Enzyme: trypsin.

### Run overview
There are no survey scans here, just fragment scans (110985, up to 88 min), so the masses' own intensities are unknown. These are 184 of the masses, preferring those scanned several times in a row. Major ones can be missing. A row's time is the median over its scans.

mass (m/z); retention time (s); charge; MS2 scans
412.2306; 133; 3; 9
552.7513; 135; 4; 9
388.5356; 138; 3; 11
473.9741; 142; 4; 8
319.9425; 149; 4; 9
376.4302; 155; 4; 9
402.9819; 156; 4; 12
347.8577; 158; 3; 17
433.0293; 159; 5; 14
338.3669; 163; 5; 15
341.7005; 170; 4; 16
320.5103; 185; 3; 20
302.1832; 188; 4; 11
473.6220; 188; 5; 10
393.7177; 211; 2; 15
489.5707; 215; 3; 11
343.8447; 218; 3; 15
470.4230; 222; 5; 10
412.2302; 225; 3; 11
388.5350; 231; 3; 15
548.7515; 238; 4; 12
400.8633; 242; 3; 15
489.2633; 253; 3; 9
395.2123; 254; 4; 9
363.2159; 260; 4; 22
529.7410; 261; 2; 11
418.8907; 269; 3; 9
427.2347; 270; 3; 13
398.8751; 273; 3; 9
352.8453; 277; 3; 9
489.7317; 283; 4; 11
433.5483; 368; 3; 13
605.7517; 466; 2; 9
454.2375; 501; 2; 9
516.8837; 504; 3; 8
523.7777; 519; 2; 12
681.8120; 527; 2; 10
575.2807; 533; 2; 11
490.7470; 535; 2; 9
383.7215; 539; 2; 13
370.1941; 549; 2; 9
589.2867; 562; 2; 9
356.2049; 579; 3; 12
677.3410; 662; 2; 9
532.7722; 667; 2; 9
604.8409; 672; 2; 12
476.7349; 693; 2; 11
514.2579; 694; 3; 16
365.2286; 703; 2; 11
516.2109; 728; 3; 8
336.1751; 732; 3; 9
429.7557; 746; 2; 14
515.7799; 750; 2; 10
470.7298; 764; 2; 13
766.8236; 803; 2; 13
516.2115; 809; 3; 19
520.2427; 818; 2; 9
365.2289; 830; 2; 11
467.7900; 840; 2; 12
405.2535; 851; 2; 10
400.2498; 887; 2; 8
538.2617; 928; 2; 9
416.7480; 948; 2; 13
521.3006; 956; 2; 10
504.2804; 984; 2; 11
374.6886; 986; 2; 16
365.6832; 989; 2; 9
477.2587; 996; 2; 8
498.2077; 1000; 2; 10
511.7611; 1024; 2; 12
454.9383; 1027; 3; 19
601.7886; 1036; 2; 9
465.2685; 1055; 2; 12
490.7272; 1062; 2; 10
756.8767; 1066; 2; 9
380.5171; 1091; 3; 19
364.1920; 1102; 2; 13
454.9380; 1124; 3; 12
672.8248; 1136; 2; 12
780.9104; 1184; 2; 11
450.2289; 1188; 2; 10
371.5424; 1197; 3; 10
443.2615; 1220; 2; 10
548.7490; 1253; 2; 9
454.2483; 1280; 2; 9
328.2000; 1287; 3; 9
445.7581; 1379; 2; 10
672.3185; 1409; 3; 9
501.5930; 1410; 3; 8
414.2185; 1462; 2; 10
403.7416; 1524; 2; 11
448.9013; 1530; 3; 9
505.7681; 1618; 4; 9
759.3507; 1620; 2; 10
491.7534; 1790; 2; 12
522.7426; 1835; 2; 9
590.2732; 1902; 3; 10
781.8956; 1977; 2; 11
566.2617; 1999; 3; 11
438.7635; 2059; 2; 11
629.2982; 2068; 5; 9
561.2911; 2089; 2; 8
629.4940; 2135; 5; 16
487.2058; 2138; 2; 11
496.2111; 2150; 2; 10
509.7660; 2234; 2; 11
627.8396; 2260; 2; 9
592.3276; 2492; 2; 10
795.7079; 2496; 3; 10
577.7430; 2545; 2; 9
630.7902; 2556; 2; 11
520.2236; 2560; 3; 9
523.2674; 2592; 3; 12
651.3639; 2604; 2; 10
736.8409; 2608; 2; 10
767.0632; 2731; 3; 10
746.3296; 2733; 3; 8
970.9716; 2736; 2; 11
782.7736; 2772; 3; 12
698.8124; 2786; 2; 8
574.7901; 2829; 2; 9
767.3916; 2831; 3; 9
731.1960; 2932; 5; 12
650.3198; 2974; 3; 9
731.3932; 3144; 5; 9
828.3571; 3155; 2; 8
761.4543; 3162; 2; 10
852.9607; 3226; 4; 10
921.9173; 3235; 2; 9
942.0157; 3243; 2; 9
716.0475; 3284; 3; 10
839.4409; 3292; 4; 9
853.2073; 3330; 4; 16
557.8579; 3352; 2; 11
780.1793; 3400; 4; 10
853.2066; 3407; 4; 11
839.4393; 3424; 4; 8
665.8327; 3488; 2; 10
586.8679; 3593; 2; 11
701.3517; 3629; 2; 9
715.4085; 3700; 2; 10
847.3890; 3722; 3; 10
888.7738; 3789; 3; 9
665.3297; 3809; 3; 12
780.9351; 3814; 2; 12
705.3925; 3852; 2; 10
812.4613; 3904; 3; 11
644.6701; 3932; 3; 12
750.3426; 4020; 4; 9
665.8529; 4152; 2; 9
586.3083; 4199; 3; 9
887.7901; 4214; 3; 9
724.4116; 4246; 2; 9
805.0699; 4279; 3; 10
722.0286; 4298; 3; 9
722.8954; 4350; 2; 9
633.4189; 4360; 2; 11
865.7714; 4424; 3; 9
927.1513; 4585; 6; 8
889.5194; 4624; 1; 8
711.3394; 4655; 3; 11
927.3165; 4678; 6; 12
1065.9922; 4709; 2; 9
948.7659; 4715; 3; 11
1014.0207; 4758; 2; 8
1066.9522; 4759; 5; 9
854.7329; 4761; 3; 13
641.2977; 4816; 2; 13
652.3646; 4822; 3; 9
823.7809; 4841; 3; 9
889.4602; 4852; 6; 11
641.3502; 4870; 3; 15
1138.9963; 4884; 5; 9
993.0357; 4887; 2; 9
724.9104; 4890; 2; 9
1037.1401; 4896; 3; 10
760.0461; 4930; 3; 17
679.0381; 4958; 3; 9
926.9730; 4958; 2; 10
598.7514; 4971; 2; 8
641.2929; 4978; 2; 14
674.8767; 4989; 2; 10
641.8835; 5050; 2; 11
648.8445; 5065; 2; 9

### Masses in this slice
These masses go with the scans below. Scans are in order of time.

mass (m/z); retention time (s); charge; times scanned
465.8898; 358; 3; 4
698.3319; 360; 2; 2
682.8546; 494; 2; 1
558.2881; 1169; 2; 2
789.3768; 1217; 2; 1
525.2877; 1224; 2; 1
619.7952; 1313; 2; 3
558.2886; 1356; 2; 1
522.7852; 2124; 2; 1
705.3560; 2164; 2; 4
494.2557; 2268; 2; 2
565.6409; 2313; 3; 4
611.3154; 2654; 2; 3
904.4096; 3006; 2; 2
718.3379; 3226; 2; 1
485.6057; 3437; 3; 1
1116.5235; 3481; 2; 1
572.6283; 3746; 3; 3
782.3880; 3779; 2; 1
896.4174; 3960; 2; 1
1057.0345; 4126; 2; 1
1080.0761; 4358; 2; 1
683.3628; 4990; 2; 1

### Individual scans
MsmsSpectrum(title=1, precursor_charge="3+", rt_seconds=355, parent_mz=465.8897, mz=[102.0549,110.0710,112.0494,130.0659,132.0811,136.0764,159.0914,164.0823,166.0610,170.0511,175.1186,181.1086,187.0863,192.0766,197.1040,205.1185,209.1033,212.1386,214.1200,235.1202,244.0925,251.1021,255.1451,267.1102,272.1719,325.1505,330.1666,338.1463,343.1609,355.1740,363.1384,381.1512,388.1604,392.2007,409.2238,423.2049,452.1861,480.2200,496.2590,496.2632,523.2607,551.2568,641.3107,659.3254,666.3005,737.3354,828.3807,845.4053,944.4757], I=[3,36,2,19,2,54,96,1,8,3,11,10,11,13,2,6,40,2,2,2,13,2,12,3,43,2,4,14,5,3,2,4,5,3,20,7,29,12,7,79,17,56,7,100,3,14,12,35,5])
First choice: AHENVWYSHPR (very strong)
Peaks accounted for:
659.3254 → y5
159.0914 → W immonium
496.2632 → y4
551.2568 → b5
136.0764 → Y immonium
272.1719 → y2
209.1033 → b2
110.0710 → H immonium
845.4053 → y6
452.1861 → b4
523.2607 → a5
737.3354 → b6
338.1463 → b3
244.0925 → internal EN
828.3807 → y6-17
480.2200 → internal HENV
255.1451 → y2-17
175.1186 → y1
181.1086 → a2
641.3107 → y5-18
423.2049 → y6^2
205.1185 → y3^2
944.4757 → y7
388.1604 → internal YSH
343.1609 → internal ENV
330.1666 → y5^2
381.1512 → internal HEN
267.1102 → internal HE
102.0549 → E immonium
392.2007 → y3-17
363.1384 → internal HEN-18
325.1505 → internal ENV-18
214.1200 → internal NV
235.1202 → internal HP
251.1021 → internal YS

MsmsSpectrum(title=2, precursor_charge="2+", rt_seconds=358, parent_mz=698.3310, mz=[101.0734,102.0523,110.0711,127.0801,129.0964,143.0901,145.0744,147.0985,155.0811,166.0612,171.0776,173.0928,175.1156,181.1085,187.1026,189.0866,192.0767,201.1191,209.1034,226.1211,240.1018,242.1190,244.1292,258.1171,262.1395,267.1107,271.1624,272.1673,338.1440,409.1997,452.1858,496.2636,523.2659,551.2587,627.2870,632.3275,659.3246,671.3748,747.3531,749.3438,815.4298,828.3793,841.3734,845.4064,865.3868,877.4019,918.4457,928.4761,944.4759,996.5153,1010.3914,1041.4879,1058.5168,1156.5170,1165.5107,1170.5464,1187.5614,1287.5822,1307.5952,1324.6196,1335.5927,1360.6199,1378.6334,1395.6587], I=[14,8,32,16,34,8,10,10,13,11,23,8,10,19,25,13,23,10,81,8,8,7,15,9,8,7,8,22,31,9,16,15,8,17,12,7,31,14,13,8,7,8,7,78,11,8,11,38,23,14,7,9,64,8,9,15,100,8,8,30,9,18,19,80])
The same neutral mass as scan 1, in a different charge state and at about the same time. Recurring here: that scan's b2, b3, b4, b5, y4, y5, y6 and y7.
First choice: AHENVWYSHPR (very strong)
Peaks accounted for:
1187.5614 → y9
209.1034 → b2
1395.6587 → precursor
845.4064 → y6
1058.5168 → y8
110.0711 → H immonium
338.1440 → b3
659.3246 → y5
1324.6196 → y10
944.4759 → y7
181.1085 → a2
551.2587 → b5
452.1858 → b4
1170.5464 → y9-17
496.2636 → y4
1041.4879 → y8-17
1307.5952 → y10-17
523.2659 → a5
828.3793 → y6-17
267.1107 → internal HE

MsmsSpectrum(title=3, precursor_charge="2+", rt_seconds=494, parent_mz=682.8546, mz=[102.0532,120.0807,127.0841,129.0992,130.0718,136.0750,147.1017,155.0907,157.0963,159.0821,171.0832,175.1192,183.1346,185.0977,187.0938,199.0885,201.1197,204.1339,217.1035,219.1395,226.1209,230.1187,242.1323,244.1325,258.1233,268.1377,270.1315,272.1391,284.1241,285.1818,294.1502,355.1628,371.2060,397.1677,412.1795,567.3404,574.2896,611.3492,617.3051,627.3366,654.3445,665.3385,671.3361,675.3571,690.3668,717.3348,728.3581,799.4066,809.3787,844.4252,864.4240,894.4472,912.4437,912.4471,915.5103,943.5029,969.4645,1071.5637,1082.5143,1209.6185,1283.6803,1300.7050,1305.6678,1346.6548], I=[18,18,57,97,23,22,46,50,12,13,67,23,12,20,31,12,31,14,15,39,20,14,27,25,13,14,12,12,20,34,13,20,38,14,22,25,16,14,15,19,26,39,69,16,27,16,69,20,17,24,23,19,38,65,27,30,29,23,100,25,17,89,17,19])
First choice: VRN[Deamidated]ATFPGVQM[Oxidation]K (weak)
Peaks accounted for:
371.2060 → b3
943.5029 → b9
690.3668 → b6
915.5103 → a9
844.4252 → b8
1071.5637 → b10
120.0807 → F immonium
675.3571 → y6
294.1502 → y2

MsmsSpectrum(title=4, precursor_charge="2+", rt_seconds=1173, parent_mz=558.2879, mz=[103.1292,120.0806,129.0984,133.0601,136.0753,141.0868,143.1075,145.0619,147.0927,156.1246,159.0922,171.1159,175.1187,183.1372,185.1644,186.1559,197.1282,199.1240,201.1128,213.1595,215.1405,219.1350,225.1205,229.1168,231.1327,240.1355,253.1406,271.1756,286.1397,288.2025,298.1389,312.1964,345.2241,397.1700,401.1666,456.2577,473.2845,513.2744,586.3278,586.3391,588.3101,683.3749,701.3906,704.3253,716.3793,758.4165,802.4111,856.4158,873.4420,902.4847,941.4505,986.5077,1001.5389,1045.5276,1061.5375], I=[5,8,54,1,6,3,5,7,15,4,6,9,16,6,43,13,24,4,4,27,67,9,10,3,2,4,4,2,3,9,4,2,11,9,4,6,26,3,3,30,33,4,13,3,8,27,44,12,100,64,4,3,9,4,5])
First choice: EIN[Deamidated]GLDQGLR (very strong)
Peaks accounted for:
873.4420 → y8
215.1405 → a2
588.3101 → y5
758.4165 → y7
473.2845 → y4
175.1187 → y1
701.3906 → y6
856.4158 → y8-17
345.2241 → y3
225.1205 → b2-18
397.1700 → b4-18
288.2025 → y2
456.2577 → y4-17
401.1666 → internal N[Deamidated]GLD
941.4505 → b9
683.3749 → y6-18
286.1397 → internal IN[Deamidated]G
229.1168 → internal IN[Deamidated]
271.1756 → y2-17

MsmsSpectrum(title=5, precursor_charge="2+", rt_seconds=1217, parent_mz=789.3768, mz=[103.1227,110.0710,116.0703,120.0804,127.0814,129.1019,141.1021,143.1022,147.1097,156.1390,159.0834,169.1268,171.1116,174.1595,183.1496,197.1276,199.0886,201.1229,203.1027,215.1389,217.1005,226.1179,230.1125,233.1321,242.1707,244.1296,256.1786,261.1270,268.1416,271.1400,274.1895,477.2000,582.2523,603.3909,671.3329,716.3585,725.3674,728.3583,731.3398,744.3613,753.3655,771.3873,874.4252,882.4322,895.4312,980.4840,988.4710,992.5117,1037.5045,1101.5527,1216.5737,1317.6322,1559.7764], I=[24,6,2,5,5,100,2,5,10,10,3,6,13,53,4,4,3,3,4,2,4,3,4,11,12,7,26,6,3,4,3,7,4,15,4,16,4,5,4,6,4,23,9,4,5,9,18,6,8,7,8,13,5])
First choice: M[Oxidation]ITDINSAPSEIDR (strong)
Peaks accounted for:
988.4710 → y9
716.3585 → y6
1317.6322 → y12
233.1321 → a2
874.4252 → y8
1216.5737 → y11
1101.5527 → y10
477.2000 → b4
261.1270 → b2
197.1276 → b2-64

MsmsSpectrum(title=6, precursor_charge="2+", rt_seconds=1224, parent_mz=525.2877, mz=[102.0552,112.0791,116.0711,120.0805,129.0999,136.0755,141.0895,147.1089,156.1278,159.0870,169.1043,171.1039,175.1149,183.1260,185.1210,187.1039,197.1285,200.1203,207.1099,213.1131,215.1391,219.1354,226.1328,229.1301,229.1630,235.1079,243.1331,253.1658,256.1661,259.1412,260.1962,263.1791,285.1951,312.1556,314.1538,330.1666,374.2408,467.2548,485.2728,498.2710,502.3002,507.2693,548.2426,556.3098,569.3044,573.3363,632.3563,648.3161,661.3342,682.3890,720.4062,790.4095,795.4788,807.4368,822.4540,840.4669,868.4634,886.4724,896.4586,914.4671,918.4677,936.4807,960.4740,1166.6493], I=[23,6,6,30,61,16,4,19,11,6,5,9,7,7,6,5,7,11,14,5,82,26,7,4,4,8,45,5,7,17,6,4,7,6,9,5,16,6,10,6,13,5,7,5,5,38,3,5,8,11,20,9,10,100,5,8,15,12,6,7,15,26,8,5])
First choice: LESFAQNLK (strong)
Peaks accounted for:
807.4368 → y7
215.1391 → a2
243.1331 → b2
573.3363 → y5
120.0805 → F immonium
936.4807 → y8
102.0552 → E immonium
720.4062 → y6
374.2408 → y3
918.4677 → y8-18
502.3002 → y4
485.2728 → y4-17
790.4095 → y7-17
235.1079 → internal SF
312.1556 → b3-18
260.1962 → y2
330.1666 → b3
556.3098 → y5-17

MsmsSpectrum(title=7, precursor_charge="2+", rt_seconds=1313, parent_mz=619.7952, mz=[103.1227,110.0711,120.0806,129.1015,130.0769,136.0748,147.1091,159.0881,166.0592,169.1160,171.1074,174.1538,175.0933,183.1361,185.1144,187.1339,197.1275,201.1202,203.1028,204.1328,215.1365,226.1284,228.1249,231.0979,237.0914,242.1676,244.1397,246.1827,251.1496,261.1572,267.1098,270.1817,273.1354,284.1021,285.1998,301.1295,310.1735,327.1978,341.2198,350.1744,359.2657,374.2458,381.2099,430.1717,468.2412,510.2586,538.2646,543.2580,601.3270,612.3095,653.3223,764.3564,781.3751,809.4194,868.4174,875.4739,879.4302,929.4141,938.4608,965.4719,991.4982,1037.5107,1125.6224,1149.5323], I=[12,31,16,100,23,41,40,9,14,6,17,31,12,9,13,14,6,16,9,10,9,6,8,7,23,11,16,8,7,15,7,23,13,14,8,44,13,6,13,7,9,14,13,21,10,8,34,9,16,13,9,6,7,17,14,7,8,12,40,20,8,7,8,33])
First choice: YHEIWEAYK (very strong)
Peaks accounted for:
129.1015 → y1-18
301.1295 → b2
136.0748 → Y immonium
938.4608 → y7
538.2646 → y8^2
110.0711 → H immonium
430.1717 → b3
809.4194 → y6
273.1354 → a2
381.2099 → y3
310.1735 → y2
929.4141 → b7
543.2580 → b4
510.2586 → y4

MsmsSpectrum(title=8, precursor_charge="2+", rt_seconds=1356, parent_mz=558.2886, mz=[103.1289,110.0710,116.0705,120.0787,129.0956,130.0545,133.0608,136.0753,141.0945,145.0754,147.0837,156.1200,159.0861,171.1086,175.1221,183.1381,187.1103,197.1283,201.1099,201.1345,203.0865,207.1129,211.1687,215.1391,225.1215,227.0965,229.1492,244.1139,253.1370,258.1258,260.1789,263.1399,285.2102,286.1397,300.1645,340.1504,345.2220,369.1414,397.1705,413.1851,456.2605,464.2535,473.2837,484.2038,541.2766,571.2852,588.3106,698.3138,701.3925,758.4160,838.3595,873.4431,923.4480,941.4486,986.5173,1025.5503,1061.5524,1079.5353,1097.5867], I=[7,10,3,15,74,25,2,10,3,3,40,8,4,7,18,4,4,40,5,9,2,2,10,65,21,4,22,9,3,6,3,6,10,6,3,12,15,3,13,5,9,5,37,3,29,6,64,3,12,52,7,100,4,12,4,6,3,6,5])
The same precursor as scan 4, but 3 min later. Recurring here: that scan's b9, y1, y3, y4, y5, y6, y7 and y8.
First choice: EIN[Deamidated]GLDQGLR (very strong)
Peaks accounted for:
873.4431 → y8
215.1391 → a2
588.3106 → y5
758.4160 → y7
473.2837 → y4
225.1215 → b2-18
175.1221 → y1
345.2220 → y3
397.1705 → b4-18
701.3925 → y6
941.4486 → b9
340.1504 → b3-18
456.2605 → y4-17
571.2852 → y5-17
286.1397 → y5-17^2
923.4480 → b9-18
986.5173 → y9

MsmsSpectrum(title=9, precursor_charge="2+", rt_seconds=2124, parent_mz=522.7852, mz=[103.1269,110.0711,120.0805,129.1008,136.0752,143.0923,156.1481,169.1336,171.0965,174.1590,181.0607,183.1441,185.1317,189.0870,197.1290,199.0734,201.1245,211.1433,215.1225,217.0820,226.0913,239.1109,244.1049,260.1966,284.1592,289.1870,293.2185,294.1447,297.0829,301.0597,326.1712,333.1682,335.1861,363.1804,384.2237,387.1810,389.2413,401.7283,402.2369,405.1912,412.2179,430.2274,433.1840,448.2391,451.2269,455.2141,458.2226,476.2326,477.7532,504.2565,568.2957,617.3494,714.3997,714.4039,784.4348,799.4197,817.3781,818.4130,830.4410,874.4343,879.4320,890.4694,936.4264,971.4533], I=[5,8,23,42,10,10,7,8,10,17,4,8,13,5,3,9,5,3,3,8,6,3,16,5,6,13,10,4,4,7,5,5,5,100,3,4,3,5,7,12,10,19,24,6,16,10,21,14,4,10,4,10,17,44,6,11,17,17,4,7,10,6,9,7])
First choice: ESLPLDELK isolated at M+1 (strong)
Peaks accounted for:
714.4039 → y6
129.1008 → y1-18
617.3494 → y5
199.0734 → b2-18
217.0820 → b2
189.0870 → a2
260.1966 → y2
389.2413 → y3

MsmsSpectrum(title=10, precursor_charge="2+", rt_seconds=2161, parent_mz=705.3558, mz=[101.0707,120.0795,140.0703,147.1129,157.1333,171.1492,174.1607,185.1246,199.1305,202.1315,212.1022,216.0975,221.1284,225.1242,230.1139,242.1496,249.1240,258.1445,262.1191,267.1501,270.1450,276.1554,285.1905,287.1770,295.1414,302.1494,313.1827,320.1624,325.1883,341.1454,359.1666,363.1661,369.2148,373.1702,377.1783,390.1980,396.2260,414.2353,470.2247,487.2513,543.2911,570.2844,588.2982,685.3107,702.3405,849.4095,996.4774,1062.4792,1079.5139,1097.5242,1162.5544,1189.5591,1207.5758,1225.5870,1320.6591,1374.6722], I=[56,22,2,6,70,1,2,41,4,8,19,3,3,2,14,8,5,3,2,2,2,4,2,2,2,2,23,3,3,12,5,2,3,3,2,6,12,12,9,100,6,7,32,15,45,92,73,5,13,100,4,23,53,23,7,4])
First choice: ALQTFFNTPNEK (very strong)
Peaks accounted for:
487.2513 → y4
1097.5242 → y9
849.4095 → y7
996.4774 → y8
157.1333 → a2
101.0707 → Q immonium
1207.5758 → y10-18
702.3405 → y6
588.2982 → y5
1225.5870 → y10
120.0795 → F immonium
212.1022 → internal PN
685.3107 → y6-17
230.1139 → internal QT
1079.5139 → y9-18
414.2353 → b4
341.1454 → internal PNE
396.2260 → b4-18
470.2247 → y4-17
242.1496 → internal LQ
570.2844 → y5-18
1320.6591 → y11-18
543.2911 → b5-18
390.1980 → y3
147.1129 → y1
249.1240 → internal TF
276.1554 → y2
258.1445 → y2-18
373.1702 → y3-17
216.0975 → internal NT
221.1284 → internal TF-28
363.1661 → internal FNT
262.1191 → internal FN
267.1501 → internal FF-28
295.1414 → internal FF
285.1905 → a3

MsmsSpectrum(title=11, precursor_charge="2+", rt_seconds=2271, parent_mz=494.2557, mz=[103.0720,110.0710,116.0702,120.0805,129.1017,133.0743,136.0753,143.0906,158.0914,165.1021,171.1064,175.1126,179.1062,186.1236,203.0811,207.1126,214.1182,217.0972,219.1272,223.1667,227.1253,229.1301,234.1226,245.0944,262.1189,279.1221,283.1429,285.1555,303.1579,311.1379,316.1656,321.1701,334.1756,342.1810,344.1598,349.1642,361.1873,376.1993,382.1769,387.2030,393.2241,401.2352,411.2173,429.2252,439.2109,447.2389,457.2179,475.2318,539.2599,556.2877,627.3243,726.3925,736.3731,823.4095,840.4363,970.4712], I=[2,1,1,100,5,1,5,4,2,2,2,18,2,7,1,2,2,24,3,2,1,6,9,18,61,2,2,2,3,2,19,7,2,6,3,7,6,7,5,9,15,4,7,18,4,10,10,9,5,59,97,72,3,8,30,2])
First choice: FNVAYFAR (very strong)
Peaks accounted for:
120.0805 → F immonium
627.3243 → y5
726.3925 → y6
262.1189 → b2
556.2877 → y4
840.4363 → y7
245.0944 → b2-17
393.2241 → y3
234.1226 → a2
823.4095 → y7-17
376.1993 → y3-17
186.1236 → internal NV-28
229.1301 → y2-17
361.1873 → b3
136.0753 → Y immonium
382.1769 → internal AYF
539.2599 → y4-17
344.1598 → b3-17
283.1429 → internal YF-28
158.0914 → y1-17
285.1555 → internal NVA
334.1756 → internal VAY
214.1182 → internal NV
311.1379 → internal YF

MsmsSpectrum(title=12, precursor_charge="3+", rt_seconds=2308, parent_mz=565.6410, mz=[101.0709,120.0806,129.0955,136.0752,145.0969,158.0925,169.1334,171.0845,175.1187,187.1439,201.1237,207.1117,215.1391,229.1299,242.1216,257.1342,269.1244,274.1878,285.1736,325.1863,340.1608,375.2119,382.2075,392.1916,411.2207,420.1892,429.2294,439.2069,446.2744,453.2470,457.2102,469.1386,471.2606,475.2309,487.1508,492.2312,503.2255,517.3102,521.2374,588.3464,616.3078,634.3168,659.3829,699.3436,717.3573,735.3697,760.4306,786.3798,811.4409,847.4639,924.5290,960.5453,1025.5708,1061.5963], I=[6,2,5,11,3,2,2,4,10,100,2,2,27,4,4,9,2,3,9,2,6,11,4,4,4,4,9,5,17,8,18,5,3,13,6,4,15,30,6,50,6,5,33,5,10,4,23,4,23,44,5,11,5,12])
First choice: TIAGGAYTLSTAAAATVR (very strong)
Peaks accounted for:
187.1439 → a2
588.3464 → y6
847.4639 → y9
659.3829 → y7
517.3102 → y5
215.1391 → b2
760.4306 → y8
446.2744 → y4
1061.5963 → y11
136.0752 → Y immonium
960.5453 → y10
175.1187 → y1
717.3573 → b8-18
453.2470 → b6-18
616.3078 → b7-18
634.3168 → b7
735.3697 → b8
382.2075 → b5-18
471.2606 → b6
274.1878 → y2
325.1863 → b4-18
201.1237 → internal LS
158.0925 → y1-17

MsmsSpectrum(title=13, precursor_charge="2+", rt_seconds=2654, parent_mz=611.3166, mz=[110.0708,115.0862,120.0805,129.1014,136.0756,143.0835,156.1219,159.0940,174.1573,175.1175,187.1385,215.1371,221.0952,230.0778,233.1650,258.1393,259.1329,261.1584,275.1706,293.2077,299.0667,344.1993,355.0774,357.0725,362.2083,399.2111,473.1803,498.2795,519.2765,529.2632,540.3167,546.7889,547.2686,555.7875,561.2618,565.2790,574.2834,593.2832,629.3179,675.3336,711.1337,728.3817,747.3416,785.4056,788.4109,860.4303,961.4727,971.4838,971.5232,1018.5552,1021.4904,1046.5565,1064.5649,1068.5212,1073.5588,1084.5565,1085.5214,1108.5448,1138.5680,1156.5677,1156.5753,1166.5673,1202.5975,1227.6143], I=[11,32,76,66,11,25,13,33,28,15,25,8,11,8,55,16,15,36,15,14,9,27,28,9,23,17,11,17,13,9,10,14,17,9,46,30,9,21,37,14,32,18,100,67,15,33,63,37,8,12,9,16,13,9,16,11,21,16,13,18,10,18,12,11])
First choice: IFTIWGNDQK (very strong)
Peaks accounted for:
747.3416 → y6
120.0805 → F immonium
129.1014 → y1-18
961.4727 → y8
233.1650 → a2
561.2618 → y5
261.1584 → b2
860.4303 → y7
159.0940 → W immonium
344.1993 → b3-18
362.2083 → b3
1108.5448 → y9
275.1706 → y2
473.1803 → internal WGND
Further peaks fit a co-eluting peptide: AANDSFAANWGVMVSHR, 3+, precursor 611.62. Ions: y1 175.1175, y3 399.2111, y4 498.2795, y5 629.3179, y6 728.3817, y7 785.4056, y8 971.4838, y10 1156.5677

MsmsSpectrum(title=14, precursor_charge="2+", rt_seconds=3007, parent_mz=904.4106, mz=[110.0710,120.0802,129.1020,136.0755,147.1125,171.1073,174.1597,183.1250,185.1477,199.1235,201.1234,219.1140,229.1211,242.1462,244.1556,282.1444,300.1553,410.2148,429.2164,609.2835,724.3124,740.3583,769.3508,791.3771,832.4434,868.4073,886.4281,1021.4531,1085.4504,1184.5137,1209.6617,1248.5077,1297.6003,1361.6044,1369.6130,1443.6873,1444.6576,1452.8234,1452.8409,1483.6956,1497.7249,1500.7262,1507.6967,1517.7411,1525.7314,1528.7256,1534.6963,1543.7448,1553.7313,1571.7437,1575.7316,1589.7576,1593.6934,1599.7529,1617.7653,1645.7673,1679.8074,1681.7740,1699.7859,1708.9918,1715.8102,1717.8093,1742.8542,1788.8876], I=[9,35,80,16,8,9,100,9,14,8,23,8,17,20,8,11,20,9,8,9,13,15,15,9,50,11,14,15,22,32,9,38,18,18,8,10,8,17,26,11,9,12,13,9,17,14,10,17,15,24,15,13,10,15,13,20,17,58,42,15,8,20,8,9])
First choice: EVAFLYDM[Oxidation]VDEEGFK (very strong)
Peaks accounted for:
129.1020 → y1-18
1248.5077 → y10
120.0802 → F immonium
1184.5137 → y10-64
201.1234 → a2
1085.4504 → y9
300.1553 → b3
1361.6044 → y11
1297.6003 → y11-64
229.1211 → b2
136.0755 → Y immonium
1021.4531 → y9-64
724.3124 → y6
282.1444 → b3-18
609.2835 → y5
147.1125 → y1
429.2164 → b4-18
1444.6576 → y12-64

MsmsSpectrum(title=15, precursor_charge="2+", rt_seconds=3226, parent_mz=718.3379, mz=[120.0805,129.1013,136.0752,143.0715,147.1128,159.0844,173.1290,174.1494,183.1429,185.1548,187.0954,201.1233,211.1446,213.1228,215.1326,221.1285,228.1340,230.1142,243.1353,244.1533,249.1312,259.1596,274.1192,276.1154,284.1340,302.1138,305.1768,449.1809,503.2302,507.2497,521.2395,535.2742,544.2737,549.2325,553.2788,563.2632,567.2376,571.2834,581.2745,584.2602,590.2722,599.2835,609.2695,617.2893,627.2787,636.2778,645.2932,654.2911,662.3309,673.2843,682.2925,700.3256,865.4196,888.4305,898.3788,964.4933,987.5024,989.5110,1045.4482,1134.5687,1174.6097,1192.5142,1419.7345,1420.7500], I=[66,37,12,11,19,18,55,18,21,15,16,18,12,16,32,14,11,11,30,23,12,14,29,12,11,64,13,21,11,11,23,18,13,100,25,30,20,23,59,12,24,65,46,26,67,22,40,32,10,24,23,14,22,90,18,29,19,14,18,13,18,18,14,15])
First choice: DWFVPEDLESAK (very strong)
Peaks accounted for:
888.4305 → y8
120.0805 → F immonium
302.1138 → b2
129.1013 → y1-18
274.1192 → a2
449.1809 → b3
987.5024 → y9
147.1128 → y1
201.1233 → y2-17
305.1768 → y3
1134.5687 → y10
584.2602 → internal PEDLE
662.3309 → y6

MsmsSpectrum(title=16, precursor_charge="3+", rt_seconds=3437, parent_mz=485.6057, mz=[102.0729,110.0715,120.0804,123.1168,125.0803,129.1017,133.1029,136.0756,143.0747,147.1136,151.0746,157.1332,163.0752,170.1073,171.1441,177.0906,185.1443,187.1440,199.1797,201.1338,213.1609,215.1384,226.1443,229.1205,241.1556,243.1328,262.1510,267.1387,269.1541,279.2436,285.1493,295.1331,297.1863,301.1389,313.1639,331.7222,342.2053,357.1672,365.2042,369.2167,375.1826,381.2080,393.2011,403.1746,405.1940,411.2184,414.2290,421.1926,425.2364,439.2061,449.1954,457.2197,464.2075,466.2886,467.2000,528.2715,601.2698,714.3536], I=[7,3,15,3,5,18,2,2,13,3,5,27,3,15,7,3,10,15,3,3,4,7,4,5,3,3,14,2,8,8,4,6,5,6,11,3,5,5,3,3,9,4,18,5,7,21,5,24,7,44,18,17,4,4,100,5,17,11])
First choice: ALTLLDLIHSDSR isolated at M+1 (moderate)
Peaks accounted for:
157.1332 → a2
601.2698 → y5
262.1510 → y2
714.3536 → y6
301.1389 → y5^2
528.2715 → y9^2
464.2075 → y4
110.0715 → H immonium

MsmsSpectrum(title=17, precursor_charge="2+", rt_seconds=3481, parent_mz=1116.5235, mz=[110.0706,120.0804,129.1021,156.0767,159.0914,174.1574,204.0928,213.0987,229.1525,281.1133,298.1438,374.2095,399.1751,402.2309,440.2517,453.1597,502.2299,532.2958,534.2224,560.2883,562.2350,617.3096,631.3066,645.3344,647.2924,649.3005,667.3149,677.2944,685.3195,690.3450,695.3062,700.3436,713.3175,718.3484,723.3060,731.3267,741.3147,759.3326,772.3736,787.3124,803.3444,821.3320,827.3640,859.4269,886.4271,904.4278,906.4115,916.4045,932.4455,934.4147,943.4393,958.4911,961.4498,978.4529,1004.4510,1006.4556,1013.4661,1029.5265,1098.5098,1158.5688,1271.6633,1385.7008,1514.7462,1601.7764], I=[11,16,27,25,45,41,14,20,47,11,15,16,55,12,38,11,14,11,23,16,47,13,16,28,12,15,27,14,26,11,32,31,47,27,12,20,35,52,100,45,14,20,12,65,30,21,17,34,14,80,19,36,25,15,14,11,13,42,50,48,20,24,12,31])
First choice: DSLWQ[Deamidated]SENLEAVVDQDVQR (moderate); else DSLWQSENLEAVVDQDVQR isolated at M+1 (very weak)
Peaks accounted for, assuming the first:
859.4269 → y7
1158.5688 → y10
159.0914 → W immonium
1029.5265 → y9
958.4911 → y8
1601.7764 → y14
645.3344 → y5
1385.7008 → y12
1271.6633 → y11
298.1438 → b3-18
502.2299 → b4
1514.7462 → y13

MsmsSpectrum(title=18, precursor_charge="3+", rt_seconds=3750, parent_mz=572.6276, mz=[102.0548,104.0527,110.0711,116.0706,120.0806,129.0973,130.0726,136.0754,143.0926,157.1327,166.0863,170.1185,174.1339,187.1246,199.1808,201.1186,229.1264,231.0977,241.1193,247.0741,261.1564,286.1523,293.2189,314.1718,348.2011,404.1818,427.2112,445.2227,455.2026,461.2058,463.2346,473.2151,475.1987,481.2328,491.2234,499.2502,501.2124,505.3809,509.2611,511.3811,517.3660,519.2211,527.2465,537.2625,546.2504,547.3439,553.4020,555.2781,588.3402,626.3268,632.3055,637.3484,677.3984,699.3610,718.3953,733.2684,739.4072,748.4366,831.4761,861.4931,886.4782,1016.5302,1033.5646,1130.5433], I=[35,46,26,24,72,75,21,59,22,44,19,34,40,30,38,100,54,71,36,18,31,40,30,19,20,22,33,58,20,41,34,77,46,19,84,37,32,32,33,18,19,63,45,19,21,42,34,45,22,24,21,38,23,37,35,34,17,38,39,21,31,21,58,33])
First choice: EVIIMDEFLDHLNK (strong)
Peaks accounted for:
120.0806 → F immonium
104.0527 → M immonium
499.2502 → y8-18^2
102.0548 → a1
1130.5433 → y9
261.1564 → y2
886.4782 → y7
110.0711 → H immonium
626.3268 → y5
739.4072 → y6

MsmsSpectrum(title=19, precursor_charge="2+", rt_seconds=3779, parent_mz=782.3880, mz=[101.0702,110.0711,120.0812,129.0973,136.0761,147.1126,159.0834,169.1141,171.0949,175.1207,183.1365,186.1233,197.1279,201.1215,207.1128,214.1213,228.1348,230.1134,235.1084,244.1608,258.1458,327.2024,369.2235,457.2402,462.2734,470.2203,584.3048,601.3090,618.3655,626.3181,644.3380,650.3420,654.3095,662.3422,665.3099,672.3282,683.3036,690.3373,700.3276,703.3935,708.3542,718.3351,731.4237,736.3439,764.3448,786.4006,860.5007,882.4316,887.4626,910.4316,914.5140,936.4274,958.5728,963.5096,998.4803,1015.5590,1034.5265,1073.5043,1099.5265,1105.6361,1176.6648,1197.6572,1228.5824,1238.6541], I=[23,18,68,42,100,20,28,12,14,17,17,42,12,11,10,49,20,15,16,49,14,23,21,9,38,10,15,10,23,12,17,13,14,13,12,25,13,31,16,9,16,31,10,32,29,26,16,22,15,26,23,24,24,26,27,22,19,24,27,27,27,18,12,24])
First choice: none found

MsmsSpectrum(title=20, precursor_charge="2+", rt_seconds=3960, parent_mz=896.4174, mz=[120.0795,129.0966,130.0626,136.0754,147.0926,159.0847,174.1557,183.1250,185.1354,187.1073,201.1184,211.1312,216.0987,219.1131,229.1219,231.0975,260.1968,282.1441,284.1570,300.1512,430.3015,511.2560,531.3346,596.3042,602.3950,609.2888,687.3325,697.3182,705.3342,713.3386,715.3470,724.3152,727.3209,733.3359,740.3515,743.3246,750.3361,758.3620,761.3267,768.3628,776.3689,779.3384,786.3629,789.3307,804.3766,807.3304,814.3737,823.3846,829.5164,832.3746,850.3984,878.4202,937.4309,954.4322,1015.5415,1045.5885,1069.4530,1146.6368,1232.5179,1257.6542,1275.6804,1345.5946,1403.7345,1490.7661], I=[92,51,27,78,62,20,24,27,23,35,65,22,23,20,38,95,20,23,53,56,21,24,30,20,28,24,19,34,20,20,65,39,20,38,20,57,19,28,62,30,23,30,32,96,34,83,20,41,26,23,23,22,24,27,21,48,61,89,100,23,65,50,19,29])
Compared with scan 14, the neutral mass is about 15.99 Da lighter. Shared peaks include scan 14's b2, y5 and y6. Moved by the same mass: that scan's y9 to 1069.4530, y10 to 1232.5179, y11 to 1345.5946.
First choice: EVAFLYDMVDEEGFK (strong)
Peaks accounted for:
1232.5179 → y10
120.0795 → F immonium
136.0754 → Y immonium
1069.4530 → y9
1345.5946 → y11
823.3846 → y7
724.3152 → y6
229.1219 → b2
954.4322 → y8
609.2888 → y5
282.1441 → b3-18

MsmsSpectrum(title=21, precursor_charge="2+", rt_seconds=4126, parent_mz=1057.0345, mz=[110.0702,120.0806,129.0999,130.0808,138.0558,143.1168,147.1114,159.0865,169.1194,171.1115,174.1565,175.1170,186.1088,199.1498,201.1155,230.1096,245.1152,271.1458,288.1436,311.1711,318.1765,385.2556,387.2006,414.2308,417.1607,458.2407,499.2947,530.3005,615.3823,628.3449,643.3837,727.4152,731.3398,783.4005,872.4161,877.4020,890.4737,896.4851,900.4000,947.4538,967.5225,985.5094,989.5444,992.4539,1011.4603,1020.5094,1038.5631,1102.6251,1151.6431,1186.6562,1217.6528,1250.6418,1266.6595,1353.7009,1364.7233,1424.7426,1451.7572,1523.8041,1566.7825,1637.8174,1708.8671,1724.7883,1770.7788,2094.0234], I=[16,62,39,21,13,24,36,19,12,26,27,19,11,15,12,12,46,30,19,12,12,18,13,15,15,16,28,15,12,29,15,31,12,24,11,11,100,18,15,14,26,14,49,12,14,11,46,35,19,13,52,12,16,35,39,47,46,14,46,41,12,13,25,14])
First choice: AVFSAADSFDLVYVENPIR (very strong)
Peaks accounted for:
890.4737 → y7
120.0806 → F immonium
1217.6528 → y10
989.5444 → y8
1566.7825 → y13
1451.7572 → y12
1637.8174 → y14
1364.7233 → y11
1102.6251 → y9
727.4152 → y6
628.3449 → y5
499.2947 → y4
171.1115 → b2
143.1168 → a2
175.1170 → y1
385.2556 → y3
458.2407 → b5-18
387.2006 → b4-18
318.1765 → b3
1708.8671 → y15
731.3398 → b8-18

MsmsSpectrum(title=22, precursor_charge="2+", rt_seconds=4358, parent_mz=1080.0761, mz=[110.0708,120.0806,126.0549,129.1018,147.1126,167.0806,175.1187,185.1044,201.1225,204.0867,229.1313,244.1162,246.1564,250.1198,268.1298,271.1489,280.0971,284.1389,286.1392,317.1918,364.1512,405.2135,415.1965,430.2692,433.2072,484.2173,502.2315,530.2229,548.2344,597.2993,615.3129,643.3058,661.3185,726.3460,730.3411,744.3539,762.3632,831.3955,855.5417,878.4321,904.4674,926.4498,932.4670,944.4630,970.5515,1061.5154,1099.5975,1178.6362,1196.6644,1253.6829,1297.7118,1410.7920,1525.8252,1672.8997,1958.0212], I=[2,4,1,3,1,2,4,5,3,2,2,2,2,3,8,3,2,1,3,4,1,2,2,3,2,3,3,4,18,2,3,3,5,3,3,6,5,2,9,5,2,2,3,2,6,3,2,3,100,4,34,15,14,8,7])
First choice: SLPSTFDLTPEDAQLLLAAR isolated at M+1 (very strong)
Peaks accounted for:
1196.6644 → y11
1297.7118 → y12
548.2344 → internal PSTFD
1410.7920 → y13
1525.8252 → y14
855.5417 → y8
268.1298 → internal PST-18
1672.8997 → y15
1958.0212 → y18
970.5515 → y9
661.3185 → internal PSTFDL
120.0806 → F immonium
175.1187 → y1
317.1918 → y3
286.1392 → internal PST
430.2692 → y4
615.3129 → b6-18
1178.6362 → y11-18
201.1225 → b2
730.3411 → b7-18
944.4630 → b9-18
1099.5975 → y10
229.1313 → y2-17
433.2072 → internal PSTF
246.1564 → y2
364.1512 → internal TFD

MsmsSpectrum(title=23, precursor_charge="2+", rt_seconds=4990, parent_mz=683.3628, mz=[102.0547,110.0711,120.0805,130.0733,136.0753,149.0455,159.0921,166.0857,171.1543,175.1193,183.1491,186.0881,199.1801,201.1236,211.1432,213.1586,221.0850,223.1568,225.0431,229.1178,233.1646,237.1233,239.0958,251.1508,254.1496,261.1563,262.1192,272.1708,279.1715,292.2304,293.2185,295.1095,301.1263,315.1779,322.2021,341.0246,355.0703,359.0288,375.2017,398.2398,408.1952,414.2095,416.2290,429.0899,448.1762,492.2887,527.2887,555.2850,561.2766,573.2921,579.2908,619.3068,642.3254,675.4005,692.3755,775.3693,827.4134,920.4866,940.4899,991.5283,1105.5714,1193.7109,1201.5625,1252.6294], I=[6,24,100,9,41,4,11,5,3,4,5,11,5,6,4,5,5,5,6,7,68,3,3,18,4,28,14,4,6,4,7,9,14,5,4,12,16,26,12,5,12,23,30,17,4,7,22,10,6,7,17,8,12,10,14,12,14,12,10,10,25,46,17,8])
First choice: IFNADIIYHLF (very strong)
Peaks accounted for:
120.0805 → F immonium
233.1646 → a2
136.0753 → Y immonium
416.2290 → y3
261.1563 → b2
1105.5714 → y9
110.0711 → H immonium
251.1508 → internal HL
579.2908 → y4
692.3755 → y5
301.1263 → internal YH
262.1192 → internal FN
375.2017 → b3
920.4866 → y7
186.0881 → internal NA
991.5283 → y8
1252.6294 → y10
229.1178 → internal DI
279.1715 → y2
561.2766 → b5
201.1236 → internal DI-28
223.1568 → internal HL-28
166.0857 → y1

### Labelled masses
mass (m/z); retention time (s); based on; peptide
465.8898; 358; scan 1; AHENVWYSHPR
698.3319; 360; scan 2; AHENVWYSHPR
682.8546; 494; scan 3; VRN[Deamidated]ATFPGVQM[Oxidation]K (only a guess)
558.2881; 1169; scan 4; EIN[Deamidated]GLDQGLR
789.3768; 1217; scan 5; M[Oxidation]ITDINSAPSEIDR
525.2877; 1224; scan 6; LESFAQNLK
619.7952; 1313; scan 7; YHEIWEAYK
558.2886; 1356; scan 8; EIN[Deamidated]GLDQGLR
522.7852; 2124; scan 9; ESLPLDELK isolated at M+1
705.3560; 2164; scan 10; ALQTFFNTPNEK
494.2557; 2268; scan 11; FNVAYFAR
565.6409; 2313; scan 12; TIAGGAYTLSTAAAATVR
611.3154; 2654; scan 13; IFTIWGNDQK
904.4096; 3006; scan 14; EVAFLYDM[Oxidation]VDEEGFK
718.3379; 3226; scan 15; DWFVPEDLESAK
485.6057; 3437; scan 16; ALTLLDLIHSDSR isolated at M+1 (uncertain)
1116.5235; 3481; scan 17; DSLWQ[Deamidated]SENLEAVVDQDVQR (uncertain)
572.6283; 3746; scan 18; EVIIMDEFLDHLNK
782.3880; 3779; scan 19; no label
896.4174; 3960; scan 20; EVAFLYDMVDEEGFK
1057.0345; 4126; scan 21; AVFSAADSFDLVYVENPIR
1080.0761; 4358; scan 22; SLPSTFDLTPEDAQLLLAAR isolated at M+1
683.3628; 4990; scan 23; IFNADIIYHLF